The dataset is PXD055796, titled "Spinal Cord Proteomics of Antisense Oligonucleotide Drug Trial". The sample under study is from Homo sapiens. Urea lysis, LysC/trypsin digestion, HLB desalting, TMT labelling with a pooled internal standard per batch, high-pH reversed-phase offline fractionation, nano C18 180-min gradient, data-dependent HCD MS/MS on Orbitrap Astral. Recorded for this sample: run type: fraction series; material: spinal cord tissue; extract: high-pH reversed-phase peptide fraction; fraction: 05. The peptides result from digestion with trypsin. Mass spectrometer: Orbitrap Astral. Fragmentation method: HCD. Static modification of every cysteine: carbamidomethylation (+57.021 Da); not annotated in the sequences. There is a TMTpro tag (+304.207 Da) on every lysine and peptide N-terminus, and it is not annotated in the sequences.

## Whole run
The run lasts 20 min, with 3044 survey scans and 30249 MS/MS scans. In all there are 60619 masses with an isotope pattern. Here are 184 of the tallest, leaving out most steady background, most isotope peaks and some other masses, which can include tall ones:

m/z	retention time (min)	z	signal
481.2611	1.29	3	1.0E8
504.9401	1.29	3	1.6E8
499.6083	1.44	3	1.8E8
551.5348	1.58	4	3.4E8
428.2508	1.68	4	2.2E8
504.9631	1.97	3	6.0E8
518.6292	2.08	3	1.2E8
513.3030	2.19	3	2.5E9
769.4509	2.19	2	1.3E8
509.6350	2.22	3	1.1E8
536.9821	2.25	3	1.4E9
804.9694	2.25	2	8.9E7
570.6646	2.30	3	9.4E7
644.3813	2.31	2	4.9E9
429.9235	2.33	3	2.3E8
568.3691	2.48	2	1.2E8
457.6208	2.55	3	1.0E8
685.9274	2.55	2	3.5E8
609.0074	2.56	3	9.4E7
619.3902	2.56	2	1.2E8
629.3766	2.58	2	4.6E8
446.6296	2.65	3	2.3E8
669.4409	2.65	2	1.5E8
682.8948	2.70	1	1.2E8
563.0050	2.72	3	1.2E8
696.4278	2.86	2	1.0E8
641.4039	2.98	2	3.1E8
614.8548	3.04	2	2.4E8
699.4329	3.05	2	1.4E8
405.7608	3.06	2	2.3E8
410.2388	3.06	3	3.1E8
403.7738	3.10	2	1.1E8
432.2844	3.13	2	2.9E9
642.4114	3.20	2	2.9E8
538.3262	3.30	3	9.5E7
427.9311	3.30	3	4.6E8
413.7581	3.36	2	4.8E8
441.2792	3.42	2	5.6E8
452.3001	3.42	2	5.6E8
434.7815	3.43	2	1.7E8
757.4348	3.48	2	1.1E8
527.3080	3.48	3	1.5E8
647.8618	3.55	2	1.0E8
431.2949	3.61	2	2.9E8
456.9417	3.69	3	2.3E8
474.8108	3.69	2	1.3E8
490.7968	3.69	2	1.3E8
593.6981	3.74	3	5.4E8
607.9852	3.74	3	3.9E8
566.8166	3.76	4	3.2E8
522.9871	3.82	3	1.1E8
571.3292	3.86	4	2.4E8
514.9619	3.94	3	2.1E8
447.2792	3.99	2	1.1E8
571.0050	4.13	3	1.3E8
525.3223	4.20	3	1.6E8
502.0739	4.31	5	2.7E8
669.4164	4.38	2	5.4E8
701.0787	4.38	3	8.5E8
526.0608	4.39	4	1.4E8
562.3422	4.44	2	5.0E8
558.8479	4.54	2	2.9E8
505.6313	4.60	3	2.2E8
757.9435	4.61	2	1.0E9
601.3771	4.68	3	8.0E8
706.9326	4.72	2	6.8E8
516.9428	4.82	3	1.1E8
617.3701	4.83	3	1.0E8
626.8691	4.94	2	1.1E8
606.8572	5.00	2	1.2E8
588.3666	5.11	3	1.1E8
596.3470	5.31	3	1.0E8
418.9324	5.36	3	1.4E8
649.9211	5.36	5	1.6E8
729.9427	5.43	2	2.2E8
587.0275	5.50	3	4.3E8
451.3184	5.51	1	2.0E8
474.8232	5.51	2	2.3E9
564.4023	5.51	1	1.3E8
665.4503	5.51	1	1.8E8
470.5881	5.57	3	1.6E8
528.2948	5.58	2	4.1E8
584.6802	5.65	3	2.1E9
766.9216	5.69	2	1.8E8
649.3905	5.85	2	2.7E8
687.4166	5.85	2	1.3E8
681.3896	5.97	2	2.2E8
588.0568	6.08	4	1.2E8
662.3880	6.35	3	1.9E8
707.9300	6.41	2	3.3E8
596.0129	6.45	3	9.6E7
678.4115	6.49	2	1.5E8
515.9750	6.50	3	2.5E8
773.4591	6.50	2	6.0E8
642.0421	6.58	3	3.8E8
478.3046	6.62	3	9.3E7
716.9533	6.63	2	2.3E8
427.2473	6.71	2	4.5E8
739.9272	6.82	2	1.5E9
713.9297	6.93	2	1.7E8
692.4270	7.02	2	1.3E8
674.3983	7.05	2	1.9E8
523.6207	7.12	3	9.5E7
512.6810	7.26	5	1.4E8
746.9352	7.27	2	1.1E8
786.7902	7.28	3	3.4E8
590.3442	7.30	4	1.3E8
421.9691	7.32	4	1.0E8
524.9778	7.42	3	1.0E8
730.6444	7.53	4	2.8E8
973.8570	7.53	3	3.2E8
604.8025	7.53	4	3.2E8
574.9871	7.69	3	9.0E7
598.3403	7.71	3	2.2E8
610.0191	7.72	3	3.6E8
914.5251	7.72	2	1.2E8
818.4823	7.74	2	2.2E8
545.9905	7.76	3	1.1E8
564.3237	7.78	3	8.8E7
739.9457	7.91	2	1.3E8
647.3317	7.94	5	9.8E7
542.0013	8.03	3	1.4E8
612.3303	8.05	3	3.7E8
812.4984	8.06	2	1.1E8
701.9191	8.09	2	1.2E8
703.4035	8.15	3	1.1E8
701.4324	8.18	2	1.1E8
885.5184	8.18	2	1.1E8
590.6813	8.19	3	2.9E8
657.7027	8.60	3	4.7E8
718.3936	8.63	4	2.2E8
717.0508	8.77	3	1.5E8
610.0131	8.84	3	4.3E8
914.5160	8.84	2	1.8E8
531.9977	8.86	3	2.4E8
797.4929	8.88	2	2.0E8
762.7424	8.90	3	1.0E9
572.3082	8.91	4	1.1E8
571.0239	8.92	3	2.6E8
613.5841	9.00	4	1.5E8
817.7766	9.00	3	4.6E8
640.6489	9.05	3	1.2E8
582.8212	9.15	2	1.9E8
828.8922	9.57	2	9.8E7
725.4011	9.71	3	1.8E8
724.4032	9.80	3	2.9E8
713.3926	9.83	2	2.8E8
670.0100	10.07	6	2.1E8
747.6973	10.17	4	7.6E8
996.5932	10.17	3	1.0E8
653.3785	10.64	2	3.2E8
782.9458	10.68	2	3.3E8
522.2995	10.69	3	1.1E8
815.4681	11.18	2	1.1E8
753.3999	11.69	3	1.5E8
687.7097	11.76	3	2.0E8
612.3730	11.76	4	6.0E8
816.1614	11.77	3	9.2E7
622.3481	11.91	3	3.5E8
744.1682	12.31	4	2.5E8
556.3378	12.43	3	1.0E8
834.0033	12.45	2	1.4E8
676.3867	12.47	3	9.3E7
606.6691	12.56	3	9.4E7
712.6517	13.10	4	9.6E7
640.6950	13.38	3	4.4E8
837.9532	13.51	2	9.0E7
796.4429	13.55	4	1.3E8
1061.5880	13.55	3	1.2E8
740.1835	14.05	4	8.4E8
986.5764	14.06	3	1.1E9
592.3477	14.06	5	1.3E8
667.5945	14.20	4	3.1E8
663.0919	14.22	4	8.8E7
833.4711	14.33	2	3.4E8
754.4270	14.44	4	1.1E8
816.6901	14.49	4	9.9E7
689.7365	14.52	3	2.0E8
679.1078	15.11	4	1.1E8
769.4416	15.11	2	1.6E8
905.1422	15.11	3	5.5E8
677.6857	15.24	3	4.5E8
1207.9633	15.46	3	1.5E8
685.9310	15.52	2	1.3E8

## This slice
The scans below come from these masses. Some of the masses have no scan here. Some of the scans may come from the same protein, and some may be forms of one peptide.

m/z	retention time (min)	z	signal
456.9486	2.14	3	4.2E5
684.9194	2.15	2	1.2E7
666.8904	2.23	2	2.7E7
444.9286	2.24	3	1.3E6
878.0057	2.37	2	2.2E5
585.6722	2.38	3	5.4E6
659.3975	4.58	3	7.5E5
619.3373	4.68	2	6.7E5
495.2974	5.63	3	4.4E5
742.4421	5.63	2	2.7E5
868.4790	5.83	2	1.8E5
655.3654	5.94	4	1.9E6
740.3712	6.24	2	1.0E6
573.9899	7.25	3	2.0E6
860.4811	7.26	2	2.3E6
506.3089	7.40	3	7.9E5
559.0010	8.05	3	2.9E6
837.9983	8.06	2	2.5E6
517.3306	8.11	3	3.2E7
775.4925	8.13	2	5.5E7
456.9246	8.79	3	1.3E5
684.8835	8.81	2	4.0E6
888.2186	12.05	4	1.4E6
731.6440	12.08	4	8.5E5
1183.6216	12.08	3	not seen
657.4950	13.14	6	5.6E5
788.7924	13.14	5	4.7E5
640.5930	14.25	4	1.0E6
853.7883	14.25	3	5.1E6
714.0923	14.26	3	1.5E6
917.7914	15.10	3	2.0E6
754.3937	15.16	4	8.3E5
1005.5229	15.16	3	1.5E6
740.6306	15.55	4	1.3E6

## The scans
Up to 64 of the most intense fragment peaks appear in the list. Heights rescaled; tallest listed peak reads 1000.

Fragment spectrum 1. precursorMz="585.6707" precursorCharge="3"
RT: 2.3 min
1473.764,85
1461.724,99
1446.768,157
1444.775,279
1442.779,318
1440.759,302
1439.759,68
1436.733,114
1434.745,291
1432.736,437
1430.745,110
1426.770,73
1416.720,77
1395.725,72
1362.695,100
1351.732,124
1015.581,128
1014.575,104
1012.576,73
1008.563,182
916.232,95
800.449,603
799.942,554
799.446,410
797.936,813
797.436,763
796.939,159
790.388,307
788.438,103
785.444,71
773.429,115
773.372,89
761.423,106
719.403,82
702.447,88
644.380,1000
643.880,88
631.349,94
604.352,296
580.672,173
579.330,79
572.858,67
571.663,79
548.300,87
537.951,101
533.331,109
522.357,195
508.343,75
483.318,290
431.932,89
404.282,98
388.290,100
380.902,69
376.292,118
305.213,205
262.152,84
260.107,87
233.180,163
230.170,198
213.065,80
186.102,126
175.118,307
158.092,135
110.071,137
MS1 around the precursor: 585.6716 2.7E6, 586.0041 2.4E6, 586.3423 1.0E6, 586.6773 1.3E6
First choice: VEKPTMQASR (90%)
From: Ras-related protein Rab-31 (RAB31, Q13636)
Peak annotations: y1-NH3 = 158.092; y1 = 175.118; y2 = 262.152; cleaved tag = 305.213; a1 = 376.292; b1 = 404.282; b3++ = 483.318; b2 = 533.331; y7-NH3 = 773.372; y7 = 790.388; y9 = 1351.732

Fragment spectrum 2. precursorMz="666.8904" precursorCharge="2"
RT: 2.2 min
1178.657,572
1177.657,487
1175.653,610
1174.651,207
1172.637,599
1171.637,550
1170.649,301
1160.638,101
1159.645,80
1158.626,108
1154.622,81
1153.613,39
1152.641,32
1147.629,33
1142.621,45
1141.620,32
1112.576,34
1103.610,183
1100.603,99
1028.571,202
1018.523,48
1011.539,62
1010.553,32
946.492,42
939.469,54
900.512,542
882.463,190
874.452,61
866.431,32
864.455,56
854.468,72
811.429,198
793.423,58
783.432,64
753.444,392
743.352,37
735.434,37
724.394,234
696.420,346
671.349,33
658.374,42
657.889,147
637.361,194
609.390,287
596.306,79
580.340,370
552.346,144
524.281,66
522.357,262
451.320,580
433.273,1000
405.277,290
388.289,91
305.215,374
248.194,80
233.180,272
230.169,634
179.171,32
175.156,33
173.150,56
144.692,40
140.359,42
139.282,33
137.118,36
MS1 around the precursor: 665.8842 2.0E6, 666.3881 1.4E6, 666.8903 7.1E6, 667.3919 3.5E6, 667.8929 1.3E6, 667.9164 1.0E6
First choice: QFGSSAK (99%)
From: Glycogenin-2 (GYG2, O15488)
Peak annotations: cleaved tag = 305.215; a1 = 405.277; b1 = 433.273; y1 = 451.320; y2 = 522.357; a2 = 552.346; b2 = 580.340; y3 = 609.390; b3 = 637.361; parent-H2O++ = 657.889; parent-NH3++ = 658.374; y4 = 696.420; b4 = 724.394; y5-H2O = 735.434; y5 = 753.444; a5 = 783.432; b5-H2O = 793.423; b5 = 811.429; a6 = 854.468; b6-H2O = 864.455; b6 = 882.463; y6 = 900.512

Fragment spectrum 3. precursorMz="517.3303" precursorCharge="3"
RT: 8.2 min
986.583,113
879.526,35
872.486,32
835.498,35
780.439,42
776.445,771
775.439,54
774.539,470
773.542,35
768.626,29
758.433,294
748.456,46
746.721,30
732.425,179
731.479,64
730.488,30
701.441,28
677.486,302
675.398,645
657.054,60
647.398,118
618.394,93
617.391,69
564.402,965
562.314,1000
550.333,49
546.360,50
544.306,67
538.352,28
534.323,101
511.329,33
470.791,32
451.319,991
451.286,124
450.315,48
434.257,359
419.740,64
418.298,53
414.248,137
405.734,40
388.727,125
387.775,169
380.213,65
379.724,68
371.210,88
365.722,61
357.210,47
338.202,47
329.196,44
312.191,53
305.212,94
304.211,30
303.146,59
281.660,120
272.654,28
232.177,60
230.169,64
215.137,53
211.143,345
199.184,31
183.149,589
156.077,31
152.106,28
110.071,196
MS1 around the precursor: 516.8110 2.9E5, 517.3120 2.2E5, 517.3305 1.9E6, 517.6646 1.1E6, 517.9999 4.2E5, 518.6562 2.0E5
First choice: EQLTPLIK (99%)
From: Apolipoprotein A-II (APOA2, P02652)
Peak annotations: int PL-CO = 183.149; int PL = 211.143; int LT = 215.137; cleaved tag = 305.212; int LTP = 312.191; y4++ = 387.775; b1 = 434.257; y1 = 451.319; parent-H2O+++ = 511.329; a2 = 534.323; b2-H2O = 544.306; b2 = 562.314; y2 = 564.402; a3 = 647.398; b3 = 675.398; y3 = 677.486; a4 = 748.456; b4-H2O = 758.433; y4 = 774.539; b4 = 776.445; b6 = 986.583

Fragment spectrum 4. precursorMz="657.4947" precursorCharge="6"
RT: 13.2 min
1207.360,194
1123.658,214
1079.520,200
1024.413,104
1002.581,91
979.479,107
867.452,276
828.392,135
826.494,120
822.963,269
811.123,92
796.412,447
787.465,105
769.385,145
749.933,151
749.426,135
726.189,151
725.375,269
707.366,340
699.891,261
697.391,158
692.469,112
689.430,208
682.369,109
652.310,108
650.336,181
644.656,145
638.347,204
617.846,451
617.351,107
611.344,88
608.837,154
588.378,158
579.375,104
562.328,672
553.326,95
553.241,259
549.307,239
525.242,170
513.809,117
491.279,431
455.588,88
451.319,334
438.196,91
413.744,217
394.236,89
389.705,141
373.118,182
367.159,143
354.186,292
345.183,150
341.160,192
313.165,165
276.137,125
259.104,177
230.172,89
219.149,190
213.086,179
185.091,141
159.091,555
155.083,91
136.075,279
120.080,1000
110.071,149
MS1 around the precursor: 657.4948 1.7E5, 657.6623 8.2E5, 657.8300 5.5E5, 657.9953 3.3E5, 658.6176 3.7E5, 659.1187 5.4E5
First choice: GEFSAAPDPGWPDCFNSGVFVFQPSLHTHK (99%)
From: Glycogenin-2 (GYG2, O15488)
Peak annotations: imm H = 110.071; imm F = 120.080; int PG = 155.083; imm W = 159.091; int PS = 185.091; int PD = 213.086; int NSG = 259.104; int PGW = 341.160; int PDPG = 367.159; int PDC = 373.118; y4++ = 413.744; y1 = 451.319; b2 = 491.279; y6++ = 513.809; int PDPGW = 553.241; y7-H2O++ = 553.326; y7++ = 562.328; y2 = 588.378; y8-H2O++ = 617.351; y8-NH3++ = 617.846; b3 = 638.347; y3 = 689.430; y9++ = 699.891; b4-H2O = 707.366; b4 = 725.375; y10++ = 749.426; y10++ isotope = 749.933; b5 = 796.412; y11++ = 822.963; y4 = 826.494; b6 = 867.452; b8 = 1079.520; y7 = 1123.658

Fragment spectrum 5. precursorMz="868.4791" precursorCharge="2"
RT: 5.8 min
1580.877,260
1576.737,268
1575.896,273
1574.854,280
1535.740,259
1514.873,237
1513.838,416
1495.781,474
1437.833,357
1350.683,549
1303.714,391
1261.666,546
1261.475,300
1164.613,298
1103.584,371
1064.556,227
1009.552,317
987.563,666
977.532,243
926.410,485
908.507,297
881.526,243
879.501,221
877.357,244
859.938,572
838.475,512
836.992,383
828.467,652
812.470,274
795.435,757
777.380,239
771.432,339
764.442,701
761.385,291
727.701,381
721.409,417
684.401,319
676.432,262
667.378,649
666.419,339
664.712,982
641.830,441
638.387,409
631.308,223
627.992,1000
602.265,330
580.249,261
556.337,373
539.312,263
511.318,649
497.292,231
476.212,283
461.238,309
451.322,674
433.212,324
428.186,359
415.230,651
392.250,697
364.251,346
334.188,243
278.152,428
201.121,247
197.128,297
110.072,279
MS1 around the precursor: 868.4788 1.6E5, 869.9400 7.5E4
First choice: SFQQLTM[+15.9949]EK (99%)
From: Isoform 2 of Transforming acidic coiled-coil-containing protein 1 (TACC1, O75410-2) (or a close relative)
Peak annotations: a1 = 364.251; b1 = 392.250; y1 = 451.322; a2 = 511.318; b2 = 539.312; b3 = 667.378; b4 = 795.435; b5 = 908.507; b6 = 1009.552

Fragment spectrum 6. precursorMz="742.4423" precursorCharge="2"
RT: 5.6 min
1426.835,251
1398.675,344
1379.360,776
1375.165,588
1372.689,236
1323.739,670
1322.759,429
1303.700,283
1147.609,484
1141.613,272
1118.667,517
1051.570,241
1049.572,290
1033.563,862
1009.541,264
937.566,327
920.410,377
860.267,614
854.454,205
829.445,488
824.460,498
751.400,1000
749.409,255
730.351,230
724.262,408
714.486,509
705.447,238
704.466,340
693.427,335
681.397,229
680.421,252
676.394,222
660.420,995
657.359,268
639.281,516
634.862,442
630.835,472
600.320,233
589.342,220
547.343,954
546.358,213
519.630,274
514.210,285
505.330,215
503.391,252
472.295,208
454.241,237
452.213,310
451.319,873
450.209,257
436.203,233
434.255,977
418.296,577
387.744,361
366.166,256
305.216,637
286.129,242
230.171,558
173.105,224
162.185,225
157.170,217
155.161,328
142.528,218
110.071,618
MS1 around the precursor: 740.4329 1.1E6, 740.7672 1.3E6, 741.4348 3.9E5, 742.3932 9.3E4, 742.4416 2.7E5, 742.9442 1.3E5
First choice: ELLMNQK (90%)
From: Protein FAM107B (FAM107B, Q9H098)
Peak annotations: b1 = 434.255; y1 = 451.319; b2 = 547.343; b3 = 660.420; y3-NH3 = 676.394; y4 = 824.460; b6 = 1033.563

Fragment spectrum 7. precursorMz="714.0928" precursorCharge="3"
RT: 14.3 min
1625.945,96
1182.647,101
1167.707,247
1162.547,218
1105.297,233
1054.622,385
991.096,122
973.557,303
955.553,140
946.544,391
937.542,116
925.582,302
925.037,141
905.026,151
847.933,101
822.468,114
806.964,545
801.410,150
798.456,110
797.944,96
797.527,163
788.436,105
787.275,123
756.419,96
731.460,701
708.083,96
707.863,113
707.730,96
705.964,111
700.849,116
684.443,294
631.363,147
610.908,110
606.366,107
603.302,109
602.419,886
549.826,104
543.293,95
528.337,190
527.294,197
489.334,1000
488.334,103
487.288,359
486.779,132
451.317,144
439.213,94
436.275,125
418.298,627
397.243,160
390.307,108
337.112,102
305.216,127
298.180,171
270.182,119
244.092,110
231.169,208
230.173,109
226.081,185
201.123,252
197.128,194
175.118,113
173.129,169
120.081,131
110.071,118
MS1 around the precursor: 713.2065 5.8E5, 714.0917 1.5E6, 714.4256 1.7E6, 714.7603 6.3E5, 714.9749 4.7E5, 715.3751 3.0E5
First choice: IALENQLEQLRPVTVL (99%)
From: RalBP1-associated Eps domain-containing protein 2 (REPS2, Q8NFH8)
Peak annotations: int VT-CO = 173.129; int PV = 197.128; int VT = 201.123; int EN-H2O = 226.081; y2 = 231.169; int EN = 244.092; a1 = 390.307; int PVTV = 397.243; b1 = 418.298; b2 = 489.334; int EQLR = 527.294; y5 = 528.337; b3 = 602.419; y6 = 684.443; parent-H2O+++ = 708.083; b4 = 731.460; y7 = 797.527; b11-NH3++ = 798.456; b11++ = 806.964; b13++ = 905.026; y8 = 925.582; b14-H2O++ = 946.544; b14++ = 955.553; b6 = 973.557; y9 = 1054.622; y10 = 1167.707

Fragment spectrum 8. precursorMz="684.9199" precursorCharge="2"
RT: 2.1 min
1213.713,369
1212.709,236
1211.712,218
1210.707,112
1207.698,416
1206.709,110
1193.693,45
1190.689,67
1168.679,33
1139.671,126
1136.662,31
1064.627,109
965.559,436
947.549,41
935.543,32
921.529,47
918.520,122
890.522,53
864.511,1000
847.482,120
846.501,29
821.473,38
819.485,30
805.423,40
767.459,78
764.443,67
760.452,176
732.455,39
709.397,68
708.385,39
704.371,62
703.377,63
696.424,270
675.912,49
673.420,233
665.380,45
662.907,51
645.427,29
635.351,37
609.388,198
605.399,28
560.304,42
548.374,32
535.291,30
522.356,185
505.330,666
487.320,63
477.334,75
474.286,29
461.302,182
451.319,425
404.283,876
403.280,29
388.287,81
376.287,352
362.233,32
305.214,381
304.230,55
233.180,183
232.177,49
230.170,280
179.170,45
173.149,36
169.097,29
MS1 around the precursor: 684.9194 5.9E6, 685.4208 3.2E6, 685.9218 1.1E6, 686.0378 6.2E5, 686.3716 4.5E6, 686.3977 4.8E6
First choice: VTPASSAK (99%)
From: Dihydropyrimidinase-related protein 2 (DPYSL2, Q16555)
Peak annotations: int PA = 169.097; cleaved tag = 305.214; a1 = 376.287; b1 = 404.283; y1 = 451.319; a2 = 477.334; b2-H2O = 487.320; b2 = 505.330; y2 = 522.356; y3 = 609.388; a4 = 645.427; b4 = 673.420; parent-H2O++ = 675.912; y4 = 696.424; a5 = 732.455; b5 = 760.452; y5 = 767.459; a6 = 819.485; y6-H2O = 846.501; b6 = 847.482; y6 = 864.511; a7 = 890.522; b7 = 918.520; y7-H2O = 947.549; y7 = 965.559

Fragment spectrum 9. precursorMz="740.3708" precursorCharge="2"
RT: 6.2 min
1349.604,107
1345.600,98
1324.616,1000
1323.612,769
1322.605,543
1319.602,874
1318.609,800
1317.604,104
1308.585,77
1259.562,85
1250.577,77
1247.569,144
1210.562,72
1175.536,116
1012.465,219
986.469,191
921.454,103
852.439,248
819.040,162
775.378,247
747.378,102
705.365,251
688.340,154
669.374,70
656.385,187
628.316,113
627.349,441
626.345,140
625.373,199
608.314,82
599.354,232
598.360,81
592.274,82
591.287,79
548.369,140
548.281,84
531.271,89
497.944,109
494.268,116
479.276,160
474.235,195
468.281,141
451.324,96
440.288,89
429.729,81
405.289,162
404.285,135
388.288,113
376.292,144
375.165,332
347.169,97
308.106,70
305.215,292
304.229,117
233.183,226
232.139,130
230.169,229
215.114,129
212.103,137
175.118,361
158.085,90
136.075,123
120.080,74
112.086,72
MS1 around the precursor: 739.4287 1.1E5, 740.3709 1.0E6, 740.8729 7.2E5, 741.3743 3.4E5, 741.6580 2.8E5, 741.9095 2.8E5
First choice: YCFPNYVGR (99%)
From: Beta-centractin (ACTR1B, P42025) (or a close relative)
Peak annotations: imm R-NH3 = 112.086; imm F = 120.080; imm Y = 136.075; y1 = 175.118; y2-NH3 = 215.114; y2 = 232.139; cleaved tag = 305.215; int PNY = 375.165; a1 = 440.288; b1 = 468.281; int PNYV = 474.235; y4 = 494.268; y5-NH3 = 591.287; y5 = 608.314; b2 = 628.316; y6-NH3 = 688.340; y6 = 705.365; a3 = 747.378; b3 = 775.378; y7 = 852.439; b5 = 986.469; y8 = 1012.465

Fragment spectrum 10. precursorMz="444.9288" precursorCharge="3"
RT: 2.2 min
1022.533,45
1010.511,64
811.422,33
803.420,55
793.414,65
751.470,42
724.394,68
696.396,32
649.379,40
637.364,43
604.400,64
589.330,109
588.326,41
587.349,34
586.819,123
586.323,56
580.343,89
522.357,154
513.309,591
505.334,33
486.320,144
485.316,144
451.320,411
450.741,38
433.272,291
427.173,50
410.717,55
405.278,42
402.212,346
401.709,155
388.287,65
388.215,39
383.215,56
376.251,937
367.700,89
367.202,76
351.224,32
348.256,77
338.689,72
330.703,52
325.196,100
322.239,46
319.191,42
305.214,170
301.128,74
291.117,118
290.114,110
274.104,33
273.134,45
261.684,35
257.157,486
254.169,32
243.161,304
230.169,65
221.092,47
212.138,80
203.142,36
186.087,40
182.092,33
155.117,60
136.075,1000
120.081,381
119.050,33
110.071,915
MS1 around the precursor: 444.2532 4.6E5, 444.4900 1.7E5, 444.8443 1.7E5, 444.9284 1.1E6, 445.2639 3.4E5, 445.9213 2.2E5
The same neutral mass as scan 2, at another charge and at about the same time. Shared peaks include scan 2's b1, b2, b3, b4, b5, y1 and y2.
First choice: QFGSSAK (99%)
From: Glycogenin-2 (GYG2, O15488)
Peak annotations: imm F = 120.081; y2++ = 261.684; cleaved tag = 305.214; a1 = 405.278; b1 = 433.272; y1 = 451.320; y2-NH3 = 505.334; y2 = 522.357; b2 = 580.343; b3 = 637.364; a4 = 696.396; b4 = 724.394; b5-H2O = 793.414; b5 = 811.422

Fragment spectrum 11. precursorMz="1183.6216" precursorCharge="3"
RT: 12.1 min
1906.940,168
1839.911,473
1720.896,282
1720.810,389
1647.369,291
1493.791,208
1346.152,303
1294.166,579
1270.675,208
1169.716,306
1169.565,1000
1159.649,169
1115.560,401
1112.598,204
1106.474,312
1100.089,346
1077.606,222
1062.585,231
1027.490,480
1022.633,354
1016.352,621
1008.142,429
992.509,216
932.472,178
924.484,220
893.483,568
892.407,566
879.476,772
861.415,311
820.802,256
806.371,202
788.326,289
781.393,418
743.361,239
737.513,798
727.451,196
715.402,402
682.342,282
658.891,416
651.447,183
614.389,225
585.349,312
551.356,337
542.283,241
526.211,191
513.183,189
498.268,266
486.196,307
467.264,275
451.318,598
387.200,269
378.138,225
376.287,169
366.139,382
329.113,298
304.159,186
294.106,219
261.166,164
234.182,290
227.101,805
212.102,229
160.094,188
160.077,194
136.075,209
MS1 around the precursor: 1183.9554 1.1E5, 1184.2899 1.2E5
First choice: KPGMFFNPEESELDLTYGN[+0.9840]RYK (60%) or KPGMFFNPEESELDLTYGNRYK at M+1 (20%) or none of these (20%)
From: Glucose-6-phosphate 1-dehydrogenase (G6PD, P11413), if the peptide is right
Peak annotations for the first candidate: imm Y = 136.075; y1 = 451.318; b5++ = 585.349; y2 = 614.389; b6++ = 658.891; b1 = 737.513; b10++ = 893.483; b12-H2O++ = 992.509; b4 = 1022.633; b14++ = 1115.560; b5 = 1169.716

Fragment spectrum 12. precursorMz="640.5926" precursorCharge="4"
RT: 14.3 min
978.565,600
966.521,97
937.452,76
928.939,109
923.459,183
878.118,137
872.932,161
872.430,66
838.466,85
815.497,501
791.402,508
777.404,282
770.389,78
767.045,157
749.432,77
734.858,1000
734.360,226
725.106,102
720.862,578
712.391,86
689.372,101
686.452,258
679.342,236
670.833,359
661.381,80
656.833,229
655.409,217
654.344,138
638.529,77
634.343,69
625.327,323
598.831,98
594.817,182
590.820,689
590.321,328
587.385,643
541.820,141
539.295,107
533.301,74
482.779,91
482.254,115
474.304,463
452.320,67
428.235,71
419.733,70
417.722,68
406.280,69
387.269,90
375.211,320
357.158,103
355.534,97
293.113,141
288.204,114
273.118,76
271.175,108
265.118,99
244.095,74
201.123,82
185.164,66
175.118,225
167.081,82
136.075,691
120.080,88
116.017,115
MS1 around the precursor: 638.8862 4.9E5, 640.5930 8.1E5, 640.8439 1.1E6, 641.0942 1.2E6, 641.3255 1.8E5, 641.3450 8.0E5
First choice: DRFQLTDCQIYEVLSVIR (99%)
From: Dihydropyrimidinase-related protein 2 (DPYSL2, Q16555)
Peak annotations: imm F = 120.080; imm Y = 136.075; y1 = 175.118; int LS = 201.123; int YE-CO = 265.118; y2-NH3 = 271.175; y2 = 288.204; int YE = 293.113; y3 = 387.269; b4-NH3++ = 417.722; y4 = 474.304; b5++ = 482.779; b6++ = 533.301; y5 = 587.385; b7++ = 590.820; b8++ = 670.833; y6 = 686.452; b9++ = 734.858; b10++ = 791.402; y7 = 815.497; b11++ = 872.932; b12-NH3++ = 928.939; b12++ = 937.452; y8 = 978.565

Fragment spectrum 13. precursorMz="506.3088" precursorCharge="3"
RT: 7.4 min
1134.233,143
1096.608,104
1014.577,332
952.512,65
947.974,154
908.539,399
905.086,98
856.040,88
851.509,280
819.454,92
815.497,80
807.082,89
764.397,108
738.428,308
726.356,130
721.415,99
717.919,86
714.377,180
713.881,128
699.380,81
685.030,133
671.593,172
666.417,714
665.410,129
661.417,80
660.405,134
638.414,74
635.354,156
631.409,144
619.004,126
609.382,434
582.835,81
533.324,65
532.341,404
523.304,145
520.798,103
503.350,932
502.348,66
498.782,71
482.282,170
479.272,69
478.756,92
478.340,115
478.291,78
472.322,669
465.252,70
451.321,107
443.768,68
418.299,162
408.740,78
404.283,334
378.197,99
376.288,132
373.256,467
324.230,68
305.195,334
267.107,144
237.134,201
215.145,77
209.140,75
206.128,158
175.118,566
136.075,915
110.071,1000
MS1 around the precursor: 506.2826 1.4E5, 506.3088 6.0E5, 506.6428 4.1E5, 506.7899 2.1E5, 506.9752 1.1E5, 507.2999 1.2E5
First choice: VVYLEHVVVR (99%)
From: Proprotein convertase subtilisin/kexin type 6 (PCSK6, P29122)
Peak annotations: imm H = 110.071; imm Y = 136.075; y1 = 175.118; int HV-CO = 209.140; int HV = 237.134; int EH = 267.107; y5++ = 305.195; y3 = 373.256; a1 = 376.288; b1 = 404.283; y4 = 472.322; y8-H2O++ = 498.782; b2 = 503.350; b6++ = 523.304; y5 = 609.382; a3 = 638.414; b3 = 666.417; y6 = 738.428; y7 = 851.509; b5 = 908.539; y8 = 1014.577; y9-NH3 = 1096.608

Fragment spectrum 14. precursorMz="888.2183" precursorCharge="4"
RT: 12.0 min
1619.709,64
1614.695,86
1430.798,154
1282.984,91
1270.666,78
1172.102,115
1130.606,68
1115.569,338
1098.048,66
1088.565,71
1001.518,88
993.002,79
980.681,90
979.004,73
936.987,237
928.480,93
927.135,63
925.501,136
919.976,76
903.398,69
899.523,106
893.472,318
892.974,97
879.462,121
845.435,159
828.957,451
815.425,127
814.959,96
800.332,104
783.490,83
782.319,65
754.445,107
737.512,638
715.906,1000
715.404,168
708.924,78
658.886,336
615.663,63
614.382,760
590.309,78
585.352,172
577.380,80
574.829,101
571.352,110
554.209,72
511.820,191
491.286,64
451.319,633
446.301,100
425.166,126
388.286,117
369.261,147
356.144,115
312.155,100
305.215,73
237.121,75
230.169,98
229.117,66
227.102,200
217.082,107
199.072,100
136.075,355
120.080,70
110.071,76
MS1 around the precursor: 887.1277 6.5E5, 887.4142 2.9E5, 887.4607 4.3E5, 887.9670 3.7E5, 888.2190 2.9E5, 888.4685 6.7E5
First choice: KPGMFFNPEESELDLTYGN[+0.9840]RYK at M+1 (90%)
From: Glucose-6-phosphate 1-dehydrogenase (G6PD, P11413)
Peak annotations: imm F = 120.080; imm Y = 136.075; int ES-H2O = 199.072; int ES = 217.082; int PE = 227.102; int LD = 229.117; cleaved tag = 305.215; int PEE = 356.144; b1++ = 369.261; b3++ = 446.301; y1 = 451.319; b4++ = 511.820; b5++ = 585.352; y2 = 614.382; b6++ = 658.886; b7++ = 715.906; b1 = 737.512; b9++ = 828.957; b10++ = 893.472; y5-NH3 = 925.501; b11-NH3++ = 928.480; b11++ = 936.987; b12-NH3++ = 993.002; b12++ = 1001.518; y6-NH3 = 1088.565; b14++ = 1115.569; b15++ = 1172.102; b7 = 1430.798

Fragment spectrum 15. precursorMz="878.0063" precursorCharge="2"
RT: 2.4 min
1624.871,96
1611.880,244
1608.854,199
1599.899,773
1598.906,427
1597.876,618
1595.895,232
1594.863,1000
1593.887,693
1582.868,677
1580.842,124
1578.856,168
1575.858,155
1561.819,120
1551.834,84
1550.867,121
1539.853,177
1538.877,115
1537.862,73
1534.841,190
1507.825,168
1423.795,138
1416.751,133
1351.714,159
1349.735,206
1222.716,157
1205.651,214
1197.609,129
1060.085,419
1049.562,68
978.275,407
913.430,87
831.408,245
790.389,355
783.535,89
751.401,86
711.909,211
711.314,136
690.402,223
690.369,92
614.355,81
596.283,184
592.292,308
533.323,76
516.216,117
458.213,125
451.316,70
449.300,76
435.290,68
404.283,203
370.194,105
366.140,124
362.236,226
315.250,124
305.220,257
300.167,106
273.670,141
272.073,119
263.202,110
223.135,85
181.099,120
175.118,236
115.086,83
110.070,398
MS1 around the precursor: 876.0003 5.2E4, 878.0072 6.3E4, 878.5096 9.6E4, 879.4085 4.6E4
Same neutral mass as scan 1, at another charge and at about the same time. The peaks in common include that scan's b1, b2, y1, y7 and y9.
First choice: VEKPTMQASR (90%)
From: Ras-related protein Rab-31 (RAB31, Q13636)
Peak annotations: y1 = 175.118; b1 = 404.283; b2 = 533.323; y5 = 592.292; b7++ = 711.909; y7 = 790.389; y8-NH3 = 1205.651; y9 = 1351.714

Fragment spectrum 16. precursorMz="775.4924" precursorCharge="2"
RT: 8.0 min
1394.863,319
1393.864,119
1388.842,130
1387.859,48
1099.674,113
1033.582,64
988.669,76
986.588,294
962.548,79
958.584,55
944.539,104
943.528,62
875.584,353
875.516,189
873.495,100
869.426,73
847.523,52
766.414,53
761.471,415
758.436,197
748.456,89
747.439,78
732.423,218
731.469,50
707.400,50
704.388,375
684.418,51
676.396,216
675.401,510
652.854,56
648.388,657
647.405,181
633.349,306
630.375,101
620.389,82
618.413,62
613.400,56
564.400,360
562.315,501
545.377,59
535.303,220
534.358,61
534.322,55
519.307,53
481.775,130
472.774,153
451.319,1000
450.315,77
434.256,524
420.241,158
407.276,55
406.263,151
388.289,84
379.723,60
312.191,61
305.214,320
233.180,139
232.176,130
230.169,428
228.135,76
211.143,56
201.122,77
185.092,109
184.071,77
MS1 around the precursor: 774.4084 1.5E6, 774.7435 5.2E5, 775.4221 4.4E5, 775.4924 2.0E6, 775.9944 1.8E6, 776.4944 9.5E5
Same neutral mass as scan 3, in a different charge state and at about the same time. The peaks in common include that scan's b1, b2, b3, b6, y1 and y2.
First choice: EQLTPLIK (99%)
From: Apolipoprotein A-II (APOA2, P02652)
Peak annotations: cleaved tag = 305.214; int LTP = 312.191; a1 = 406.263; b1 = 434.256; y1 = 451.319; a2 = 534.322; b2 = 562.315; y2 = 564.400; a3 = 647.405; b3 = 675.401; b4-H2O = 758.436; b5 = 873.495; y5 = 875.584; a6 = 958.584; b6 = 986.588; y6 = 988.669; b7 = 1099.674

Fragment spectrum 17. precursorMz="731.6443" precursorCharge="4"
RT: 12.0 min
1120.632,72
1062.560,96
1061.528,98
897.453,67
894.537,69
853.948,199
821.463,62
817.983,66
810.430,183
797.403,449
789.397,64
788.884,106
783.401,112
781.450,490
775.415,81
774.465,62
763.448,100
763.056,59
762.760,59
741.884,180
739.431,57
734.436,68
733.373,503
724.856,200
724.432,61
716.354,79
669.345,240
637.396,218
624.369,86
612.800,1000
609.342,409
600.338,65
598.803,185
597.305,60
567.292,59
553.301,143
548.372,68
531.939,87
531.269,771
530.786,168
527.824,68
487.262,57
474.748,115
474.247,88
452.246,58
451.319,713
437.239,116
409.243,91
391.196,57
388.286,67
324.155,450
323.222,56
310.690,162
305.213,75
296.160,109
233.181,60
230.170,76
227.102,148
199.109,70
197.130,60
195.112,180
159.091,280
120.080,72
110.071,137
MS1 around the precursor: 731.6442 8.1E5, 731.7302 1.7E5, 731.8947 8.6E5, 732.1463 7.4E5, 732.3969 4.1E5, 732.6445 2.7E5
First choice: TFAADHNYLQQLPPEIGSWK (99%)
From: Erbin (ERBIN, Q96RT1)
Peak annotations: imm H = 110.071; imm F = 120.080; imm W = 159.091; int PP = 195.112; int PE-CO = 199.109; int PE = 227.102; cleaved tag = 305.213; y2-NH3++ = 310.690; int PPE = 324.155; int NYL = 391.196; int LPPE = 437.239; y1 = 451.319; b6++ = 474.247; b7++ = 531.269; y8-H2O++ = 600.338; y8++ = 609.342; b8++ = 612.800; b3 = 624.369; y2 = 637.396; b9++ = 669.345; y3 = 724.432; b10-NH3++ = 724.856; b10++ = 733.373; y4-H2O = 763.448; y4 = 781.450; b11-NH3++ = 788.884; b11++ = 797.403; b5 = 810.430; b12++ = 853.948; y5 = 894.537; b7 = 1061.528; y7 = 1120.632

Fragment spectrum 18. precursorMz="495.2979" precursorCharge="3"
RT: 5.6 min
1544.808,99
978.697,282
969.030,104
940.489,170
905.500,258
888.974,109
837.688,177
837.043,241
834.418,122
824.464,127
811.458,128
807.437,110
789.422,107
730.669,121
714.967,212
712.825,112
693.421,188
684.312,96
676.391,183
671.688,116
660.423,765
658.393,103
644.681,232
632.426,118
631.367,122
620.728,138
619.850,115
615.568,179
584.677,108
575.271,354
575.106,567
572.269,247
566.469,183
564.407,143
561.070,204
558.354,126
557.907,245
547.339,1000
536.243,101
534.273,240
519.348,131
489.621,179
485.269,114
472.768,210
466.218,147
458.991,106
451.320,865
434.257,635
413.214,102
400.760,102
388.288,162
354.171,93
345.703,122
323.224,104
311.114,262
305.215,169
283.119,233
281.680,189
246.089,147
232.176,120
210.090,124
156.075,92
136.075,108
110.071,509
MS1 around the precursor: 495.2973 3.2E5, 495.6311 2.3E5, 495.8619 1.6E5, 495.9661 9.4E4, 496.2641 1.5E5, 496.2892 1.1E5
Same neutral mass as scan 6, at another charge and at about the same time. Shared peaks include scan 6's b1, b2, b3, y1 and y4.
First choice: ELLMNQK (99%)
From: Protein FAM107B (FAM107B, Q9H098)
Peak annotations: y2-NH3++ = 281.680; cleaved tag = 305.215; b1 = 434.257; y1 = 451.320; parent-NH3+++ = 489.621; a2 = 519.348; b2 = 547.339; a3 = 632.426; b3 = 660.423; y3-NH3 = 676.391; y3 = 693.421; y4-NH3 = 807.437; y4 = 824.464; b5 = 905.500

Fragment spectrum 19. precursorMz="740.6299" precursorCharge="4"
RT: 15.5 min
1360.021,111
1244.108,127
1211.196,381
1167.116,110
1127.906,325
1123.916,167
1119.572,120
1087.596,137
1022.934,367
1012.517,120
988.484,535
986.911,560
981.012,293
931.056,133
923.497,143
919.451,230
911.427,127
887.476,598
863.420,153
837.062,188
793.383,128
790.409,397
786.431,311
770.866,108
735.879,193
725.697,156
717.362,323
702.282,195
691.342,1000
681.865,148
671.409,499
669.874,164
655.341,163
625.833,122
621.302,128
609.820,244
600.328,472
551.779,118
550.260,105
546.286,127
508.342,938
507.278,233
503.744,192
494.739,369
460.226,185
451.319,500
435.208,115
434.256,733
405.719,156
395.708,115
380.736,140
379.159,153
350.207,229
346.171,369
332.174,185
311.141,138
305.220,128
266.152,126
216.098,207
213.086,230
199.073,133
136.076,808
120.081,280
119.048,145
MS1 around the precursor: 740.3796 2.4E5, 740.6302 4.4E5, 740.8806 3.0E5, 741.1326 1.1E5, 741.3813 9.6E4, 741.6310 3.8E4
First choice: EPCVESLVSQYFQTVTDYGK at M+1 (99%)
From: Apolipoprotein A-II (APOA2, P02652)
Peak annotations: imm F = 120.081; imm Y = 136.076; int SQ = 216.098; int YF = 311.141; int SQY = 379.159; b1 = 434.256; y1 = 451.319; y2 = 508.342; y3 = 671.409; y9++ = 681.865; b3 = 691.342; parent-H2O++++ = 735.879; y4 = 786.431; b4 = 790.409; y5 = 887.476; b5 = 919.451; b6-H2O = 988.484; y7 = 1087.596; b7 = 1119.572

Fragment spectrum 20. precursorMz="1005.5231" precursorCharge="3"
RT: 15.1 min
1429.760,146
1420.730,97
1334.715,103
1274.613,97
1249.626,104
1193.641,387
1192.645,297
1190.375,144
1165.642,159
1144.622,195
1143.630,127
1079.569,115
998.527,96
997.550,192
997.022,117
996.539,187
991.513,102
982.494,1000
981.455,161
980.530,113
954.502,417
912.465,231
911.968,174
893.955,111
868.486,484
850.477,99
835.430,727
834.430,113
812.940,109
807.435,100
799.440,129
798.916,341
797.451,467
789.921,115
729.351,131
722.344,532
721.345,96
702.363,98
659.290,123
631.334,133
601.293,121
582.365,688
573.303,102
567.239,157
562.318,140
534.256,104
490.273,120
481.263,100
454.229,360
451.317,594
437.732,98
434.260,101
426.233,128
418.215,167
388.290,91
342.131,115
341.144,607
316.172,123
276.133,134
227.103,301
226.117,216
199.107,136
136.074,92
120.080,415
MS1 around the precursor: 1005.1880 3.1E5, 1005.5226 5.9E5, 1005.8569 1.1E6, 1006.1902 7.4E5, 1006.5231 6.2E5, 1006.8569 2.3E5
First choice: EQCLFPLPEPQDLFQASQMK (99%)
From: Formin-2 (FMN2, Q9NZ56)
Peak annotations: imm F = 120.080; int PE-CO = 199.107; int PQ = 226.117; int PE = 227.103; int FQ = 276.133; int PQD = 341.144; y5-NH3++ = 426.233; b1 = 434.260; y1 = 451.317; int PQDL = 454.229; y6-NH3++ = 490.273; b2 = 562.318; int PEPQD = 567.239; y2 = 582.365; int PQDLF = 601.293; b3 = 722.344; y11-H2O++ = 789.921; y4 = 797.451; y11++ = 798.916; a4 = 807.435; b4 = 835.430; y5-H2O = 850.477; y5 = 868.486; y13++ = 911.968; y13++ isotope = 912.465; a5 = 954.502; b5 = 982.494; y6 = 996.539; y6 isotope = 997.550; b6 = 1079.569; y7 = 1143.630; b7 = 1192.645; b7 isotope = 1193.641

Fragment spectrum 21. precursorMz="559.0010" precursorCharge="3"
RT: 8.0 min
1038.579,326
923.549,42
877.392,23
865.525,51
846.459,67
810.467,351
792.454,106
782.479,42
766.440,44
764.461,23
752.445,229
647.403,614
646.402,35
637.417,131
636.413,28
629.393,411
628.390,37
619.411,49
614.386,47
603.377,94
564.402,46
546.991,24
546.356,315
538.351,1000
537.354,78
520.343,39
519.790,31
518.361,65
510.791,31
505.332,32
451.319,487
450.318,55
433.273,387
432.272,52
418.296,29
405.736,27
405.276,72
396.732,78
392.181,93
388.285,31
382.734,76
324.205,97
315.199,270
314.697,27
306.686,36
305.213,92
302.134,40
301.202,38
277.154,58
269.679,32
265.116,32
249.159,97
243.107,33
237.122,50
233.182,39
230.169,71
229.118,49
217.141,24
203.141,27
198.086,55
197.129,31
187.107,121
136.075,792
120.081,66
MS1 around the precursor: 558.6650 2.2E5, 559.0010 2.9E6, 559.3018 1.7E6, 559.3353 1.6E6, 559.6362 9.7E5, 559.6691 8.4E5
First choice: QLTYLDVSK (99%)
From: Erbin (ERBIN, Q96RT1)
Peak annotations: imm Y = 136.075; int VS = 187.107; int LD = 229.118; int TY-CO = 237.122; int YL-CO = 249.159; int TY = 265.116; y2++ = 269.679; int YL = 277.154; int DVS = 302.134; cleaved tag = 305.213; int YLD = 392.181; a1 = 405.276; b1 = 433.273; y1 = 451.319; a2 = 518.361; y2-H2O = 520.343; y2 = 538.351; b2 = 546.356; a3 = 619.411; b3-H2O = 629.393; y3 = 637.417; b3 = 647.403; y4 = 752.445; b4-H2O = 792.454; b4 = 810.467; y5 = 865.525; b5 = 923.549; b6 = 1038.579

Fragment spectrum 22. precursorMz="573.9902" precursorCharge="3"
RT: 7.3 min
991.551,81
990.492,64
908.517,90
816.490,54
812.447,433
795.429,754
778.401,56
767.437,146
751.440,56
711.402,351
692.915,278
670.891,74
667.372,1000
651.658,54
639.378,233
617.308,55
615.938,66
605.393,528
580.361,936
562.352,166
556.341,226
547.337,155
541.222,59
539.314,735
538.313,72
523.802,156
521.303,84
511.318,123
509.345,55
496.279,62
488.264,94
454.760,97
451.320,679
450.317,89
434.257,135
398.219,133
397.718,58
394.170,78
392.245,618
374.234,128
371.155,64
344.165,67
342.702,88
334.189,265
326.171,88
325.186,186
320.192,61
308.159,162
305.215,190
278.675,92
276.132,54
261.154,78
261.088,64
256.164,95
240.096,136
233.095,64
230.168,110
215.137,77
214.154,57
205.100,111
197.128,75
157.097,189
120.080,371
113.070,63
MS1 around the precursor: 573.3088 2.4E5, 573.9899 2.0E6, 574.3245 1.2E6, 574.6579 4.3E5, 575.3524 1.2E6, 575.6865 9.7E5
Against scan 5, the neutral mass is about 15.99 Da lighter. Recurring here: that scan's b1, b2, b3, b4, b5 and y1.
First choice: SFQQLTMEK (99%)
From: Isoform 2 of Transforming acidic coiled-coil-containing protein 1 (TACC1, O75410-2) (or a close relative)
Peak annotations: imm F = 120.080; int LT-H2O = 197.128; int TM-CO = 205.100; int LT = 215.137; int TM = 233.095; int ME = 261.088; int FQ = 276.132; cleaved tag = 305.215; b1 = 392.245; y4-NH3++ = 398.219; y1 = 451.320; y5-NH3++ = 454.760; a2 = 511.318; b2-H2O = 521.303; b2 = 539.314; y2-H2O = 562.352; y2 = 580.361; a3 = 639.378; b3 = 667.372; y3 = 711.402; a4 = 767.437; b4-NH3 = 778.401; b4 = 795.429; y4 = 812.447; b5 = 908.517; b6-H2O = 991.551

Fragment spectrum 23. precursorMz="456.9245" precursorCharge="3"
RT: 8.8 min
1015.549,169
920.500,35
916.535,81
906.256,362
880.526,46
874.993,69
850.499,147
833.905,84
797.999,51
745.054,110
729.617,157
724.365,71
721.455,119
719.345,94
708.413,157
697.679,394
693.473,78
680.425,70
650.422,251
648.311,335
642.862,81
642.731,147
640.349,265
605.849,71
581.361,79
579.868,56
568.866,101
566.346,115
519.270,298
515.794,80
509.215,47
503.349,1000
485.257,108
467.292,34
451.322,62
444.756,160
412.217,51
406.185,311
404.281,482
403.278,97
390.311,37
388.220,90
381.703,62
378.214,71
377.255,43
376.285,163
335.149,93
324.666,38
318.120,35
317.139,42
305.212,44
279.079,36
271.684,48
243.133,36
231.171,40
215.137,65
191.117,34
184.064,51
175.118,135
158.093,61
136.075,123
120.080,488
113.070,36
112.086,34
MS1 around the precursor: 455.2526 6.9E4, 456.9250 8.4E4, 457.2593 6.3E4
First choice: VVFAELACR (99%)
From: ATP-binding cassette sub-family F member 1 (ABCF1, Q8NE71)
Peak annotations: imm R-NH3 = 112.086; imm F = 120.080; y1-NH3 = 158.093; y1 = 175.118; int EL-CO = 215.137; int EL = 243.133; cleaved tag = 305.212; y2-H2O = 317.139; y2-NH3 = 318.120; y2 = 335.149; a1 = 376.285; b1 = 404.281; y3 = 406.185; b2 = 503.349; y4 = 519.270; y5 = 648.311; b3 = 650.422; y6 = 719.345; b4 = 721.455; b5 = 850.499

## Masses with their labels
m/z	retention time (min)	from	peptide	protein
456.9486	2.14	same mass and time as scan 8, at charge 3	VTPASSAK	DPYSL2
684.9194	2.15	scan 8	VTPASSAK	DPYSL2
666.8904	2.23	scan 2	QFGSSAK	GYG2
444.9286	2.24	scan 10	QFGSSAK	GYG2
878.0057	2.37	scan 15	VEKPTMQASR	RAB31
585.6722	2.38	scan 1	VEKPTMQASR	RAB31
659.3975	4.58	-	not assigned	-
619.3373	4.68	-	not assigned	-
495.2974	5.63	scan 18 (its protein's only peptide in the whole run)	ELLMNQK	FAM107B (rests on one peptide)
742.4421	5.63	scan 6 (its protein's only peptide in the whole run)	ELLMNQK	FAM107B (rests on one peptide)
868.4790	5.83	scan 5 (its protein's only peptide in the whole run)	SFQQLTM[+15.9949]EK	TACC1 (or a close relative) (rests on one peptide)
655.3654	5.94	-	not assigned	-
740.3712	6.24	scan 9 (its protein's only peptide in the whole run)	YCFPNYVGR	ACTR1B (or a close relative) (rests on one peptide)
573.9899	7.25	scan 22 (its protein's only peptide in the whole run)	SFQQLTMEK	TACC1 (or a close relative) (rests on one peptide)
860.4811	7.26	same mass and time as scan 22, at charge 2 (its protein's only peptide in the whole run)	SFQQLTMEK	TACC1 (or a close relative) (rests on one peptide)
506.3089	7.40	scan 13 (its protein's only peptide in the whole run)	VVYLEHVVVR	PCSK6 (rests on one peptide)
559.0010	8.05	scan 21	QLTYLDVSK	ERBIN
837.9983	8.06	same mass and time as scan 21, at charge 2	QLTYLDVSK	ERBIN
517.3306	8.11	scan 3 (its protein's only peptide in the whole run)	EQLTPLIK	APOA2 (rests on one peptide)
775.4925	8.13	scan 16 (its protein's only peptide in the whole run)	EQLTPLIK	APOA2 (rests on one peptide)
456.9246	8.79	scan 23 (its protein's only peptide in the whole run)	VVFAELACR	ABCF1 (rests on one peptide)
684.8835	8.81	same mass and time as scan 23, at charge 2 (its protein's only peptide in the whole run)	VVFAELACR	ABCF1 (rests on one peptide)
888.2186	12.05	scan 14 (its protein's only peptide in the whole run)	KPGMFFNPEESELDLTYGN[+0.9840]RYK at M+1	G6PD (rests on one peptide)
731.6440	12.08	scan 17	TFAADHNYLQQLPPEIGSWK	ERBIN
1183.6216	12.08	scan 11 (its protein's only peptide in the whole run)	KPGMFFNPEESELDLTYGN[+0.9840]RYK (uncertain)	G6PD, if the peptide is right (rests on one peptide)
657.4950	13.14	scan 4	GEFSAAPDPGWPDCFNSGVFVFQPSLHTHK	GYG2
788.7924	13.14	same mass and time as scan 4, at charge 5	GEFSAAPDPGWPDCFNSGVFVFQPSLHTHK	GYG2
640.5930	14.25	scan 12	DRFQLTDCQIYEVLSVIR	DPYSL2
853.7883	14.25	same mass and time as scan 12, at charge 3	DRFQLTDCQIYEVLSVIR	DPYSL2
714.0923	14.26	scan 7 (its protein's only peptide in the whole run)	IALENQLEQLRPVTVL	REPS2 (rests on one peptide)
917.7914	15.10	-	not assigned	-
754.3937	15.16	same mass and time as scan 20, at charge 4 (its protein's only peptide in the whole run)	EQCLFPLPEPQDLFQASQMK	FMN2 (rests on one peptide)
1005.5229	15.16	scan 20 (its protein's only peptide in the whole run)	EQCLFPLPEPQDLFQASQMK	FMN2 (rests on one peptide)
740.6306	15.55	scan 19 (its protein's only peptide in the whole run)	EPCVESLVSQYFQTVTDYGK at M+1	APOA2 (rests on one peptide)

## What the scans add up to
- Scans 2, 4 and 10: 2 peptides of Glycogenin-2 (GYG2, O15488). These scans cover residues 151-180 and 236-242 of its 501 residues.
- Scans 3, 16 and 19: 2 peptides of Apolipoprotein A-II (APOA2, P02652). These scans cover residues 27-46 and 70-77 of its 100 residues.
- Scans 8 and 12: 2 peptides of Dihydropyrimidinase-related protein 2 (DPYSL2, Q16555). These scans cover residues 172-189 and 513-520 of its 572 residues.
- Scans 17 and 21: 2 peptides of Erbin (ERBIN, Q96RT1). These scans cover residues 231-239 and 326-345 of its 1412 residues.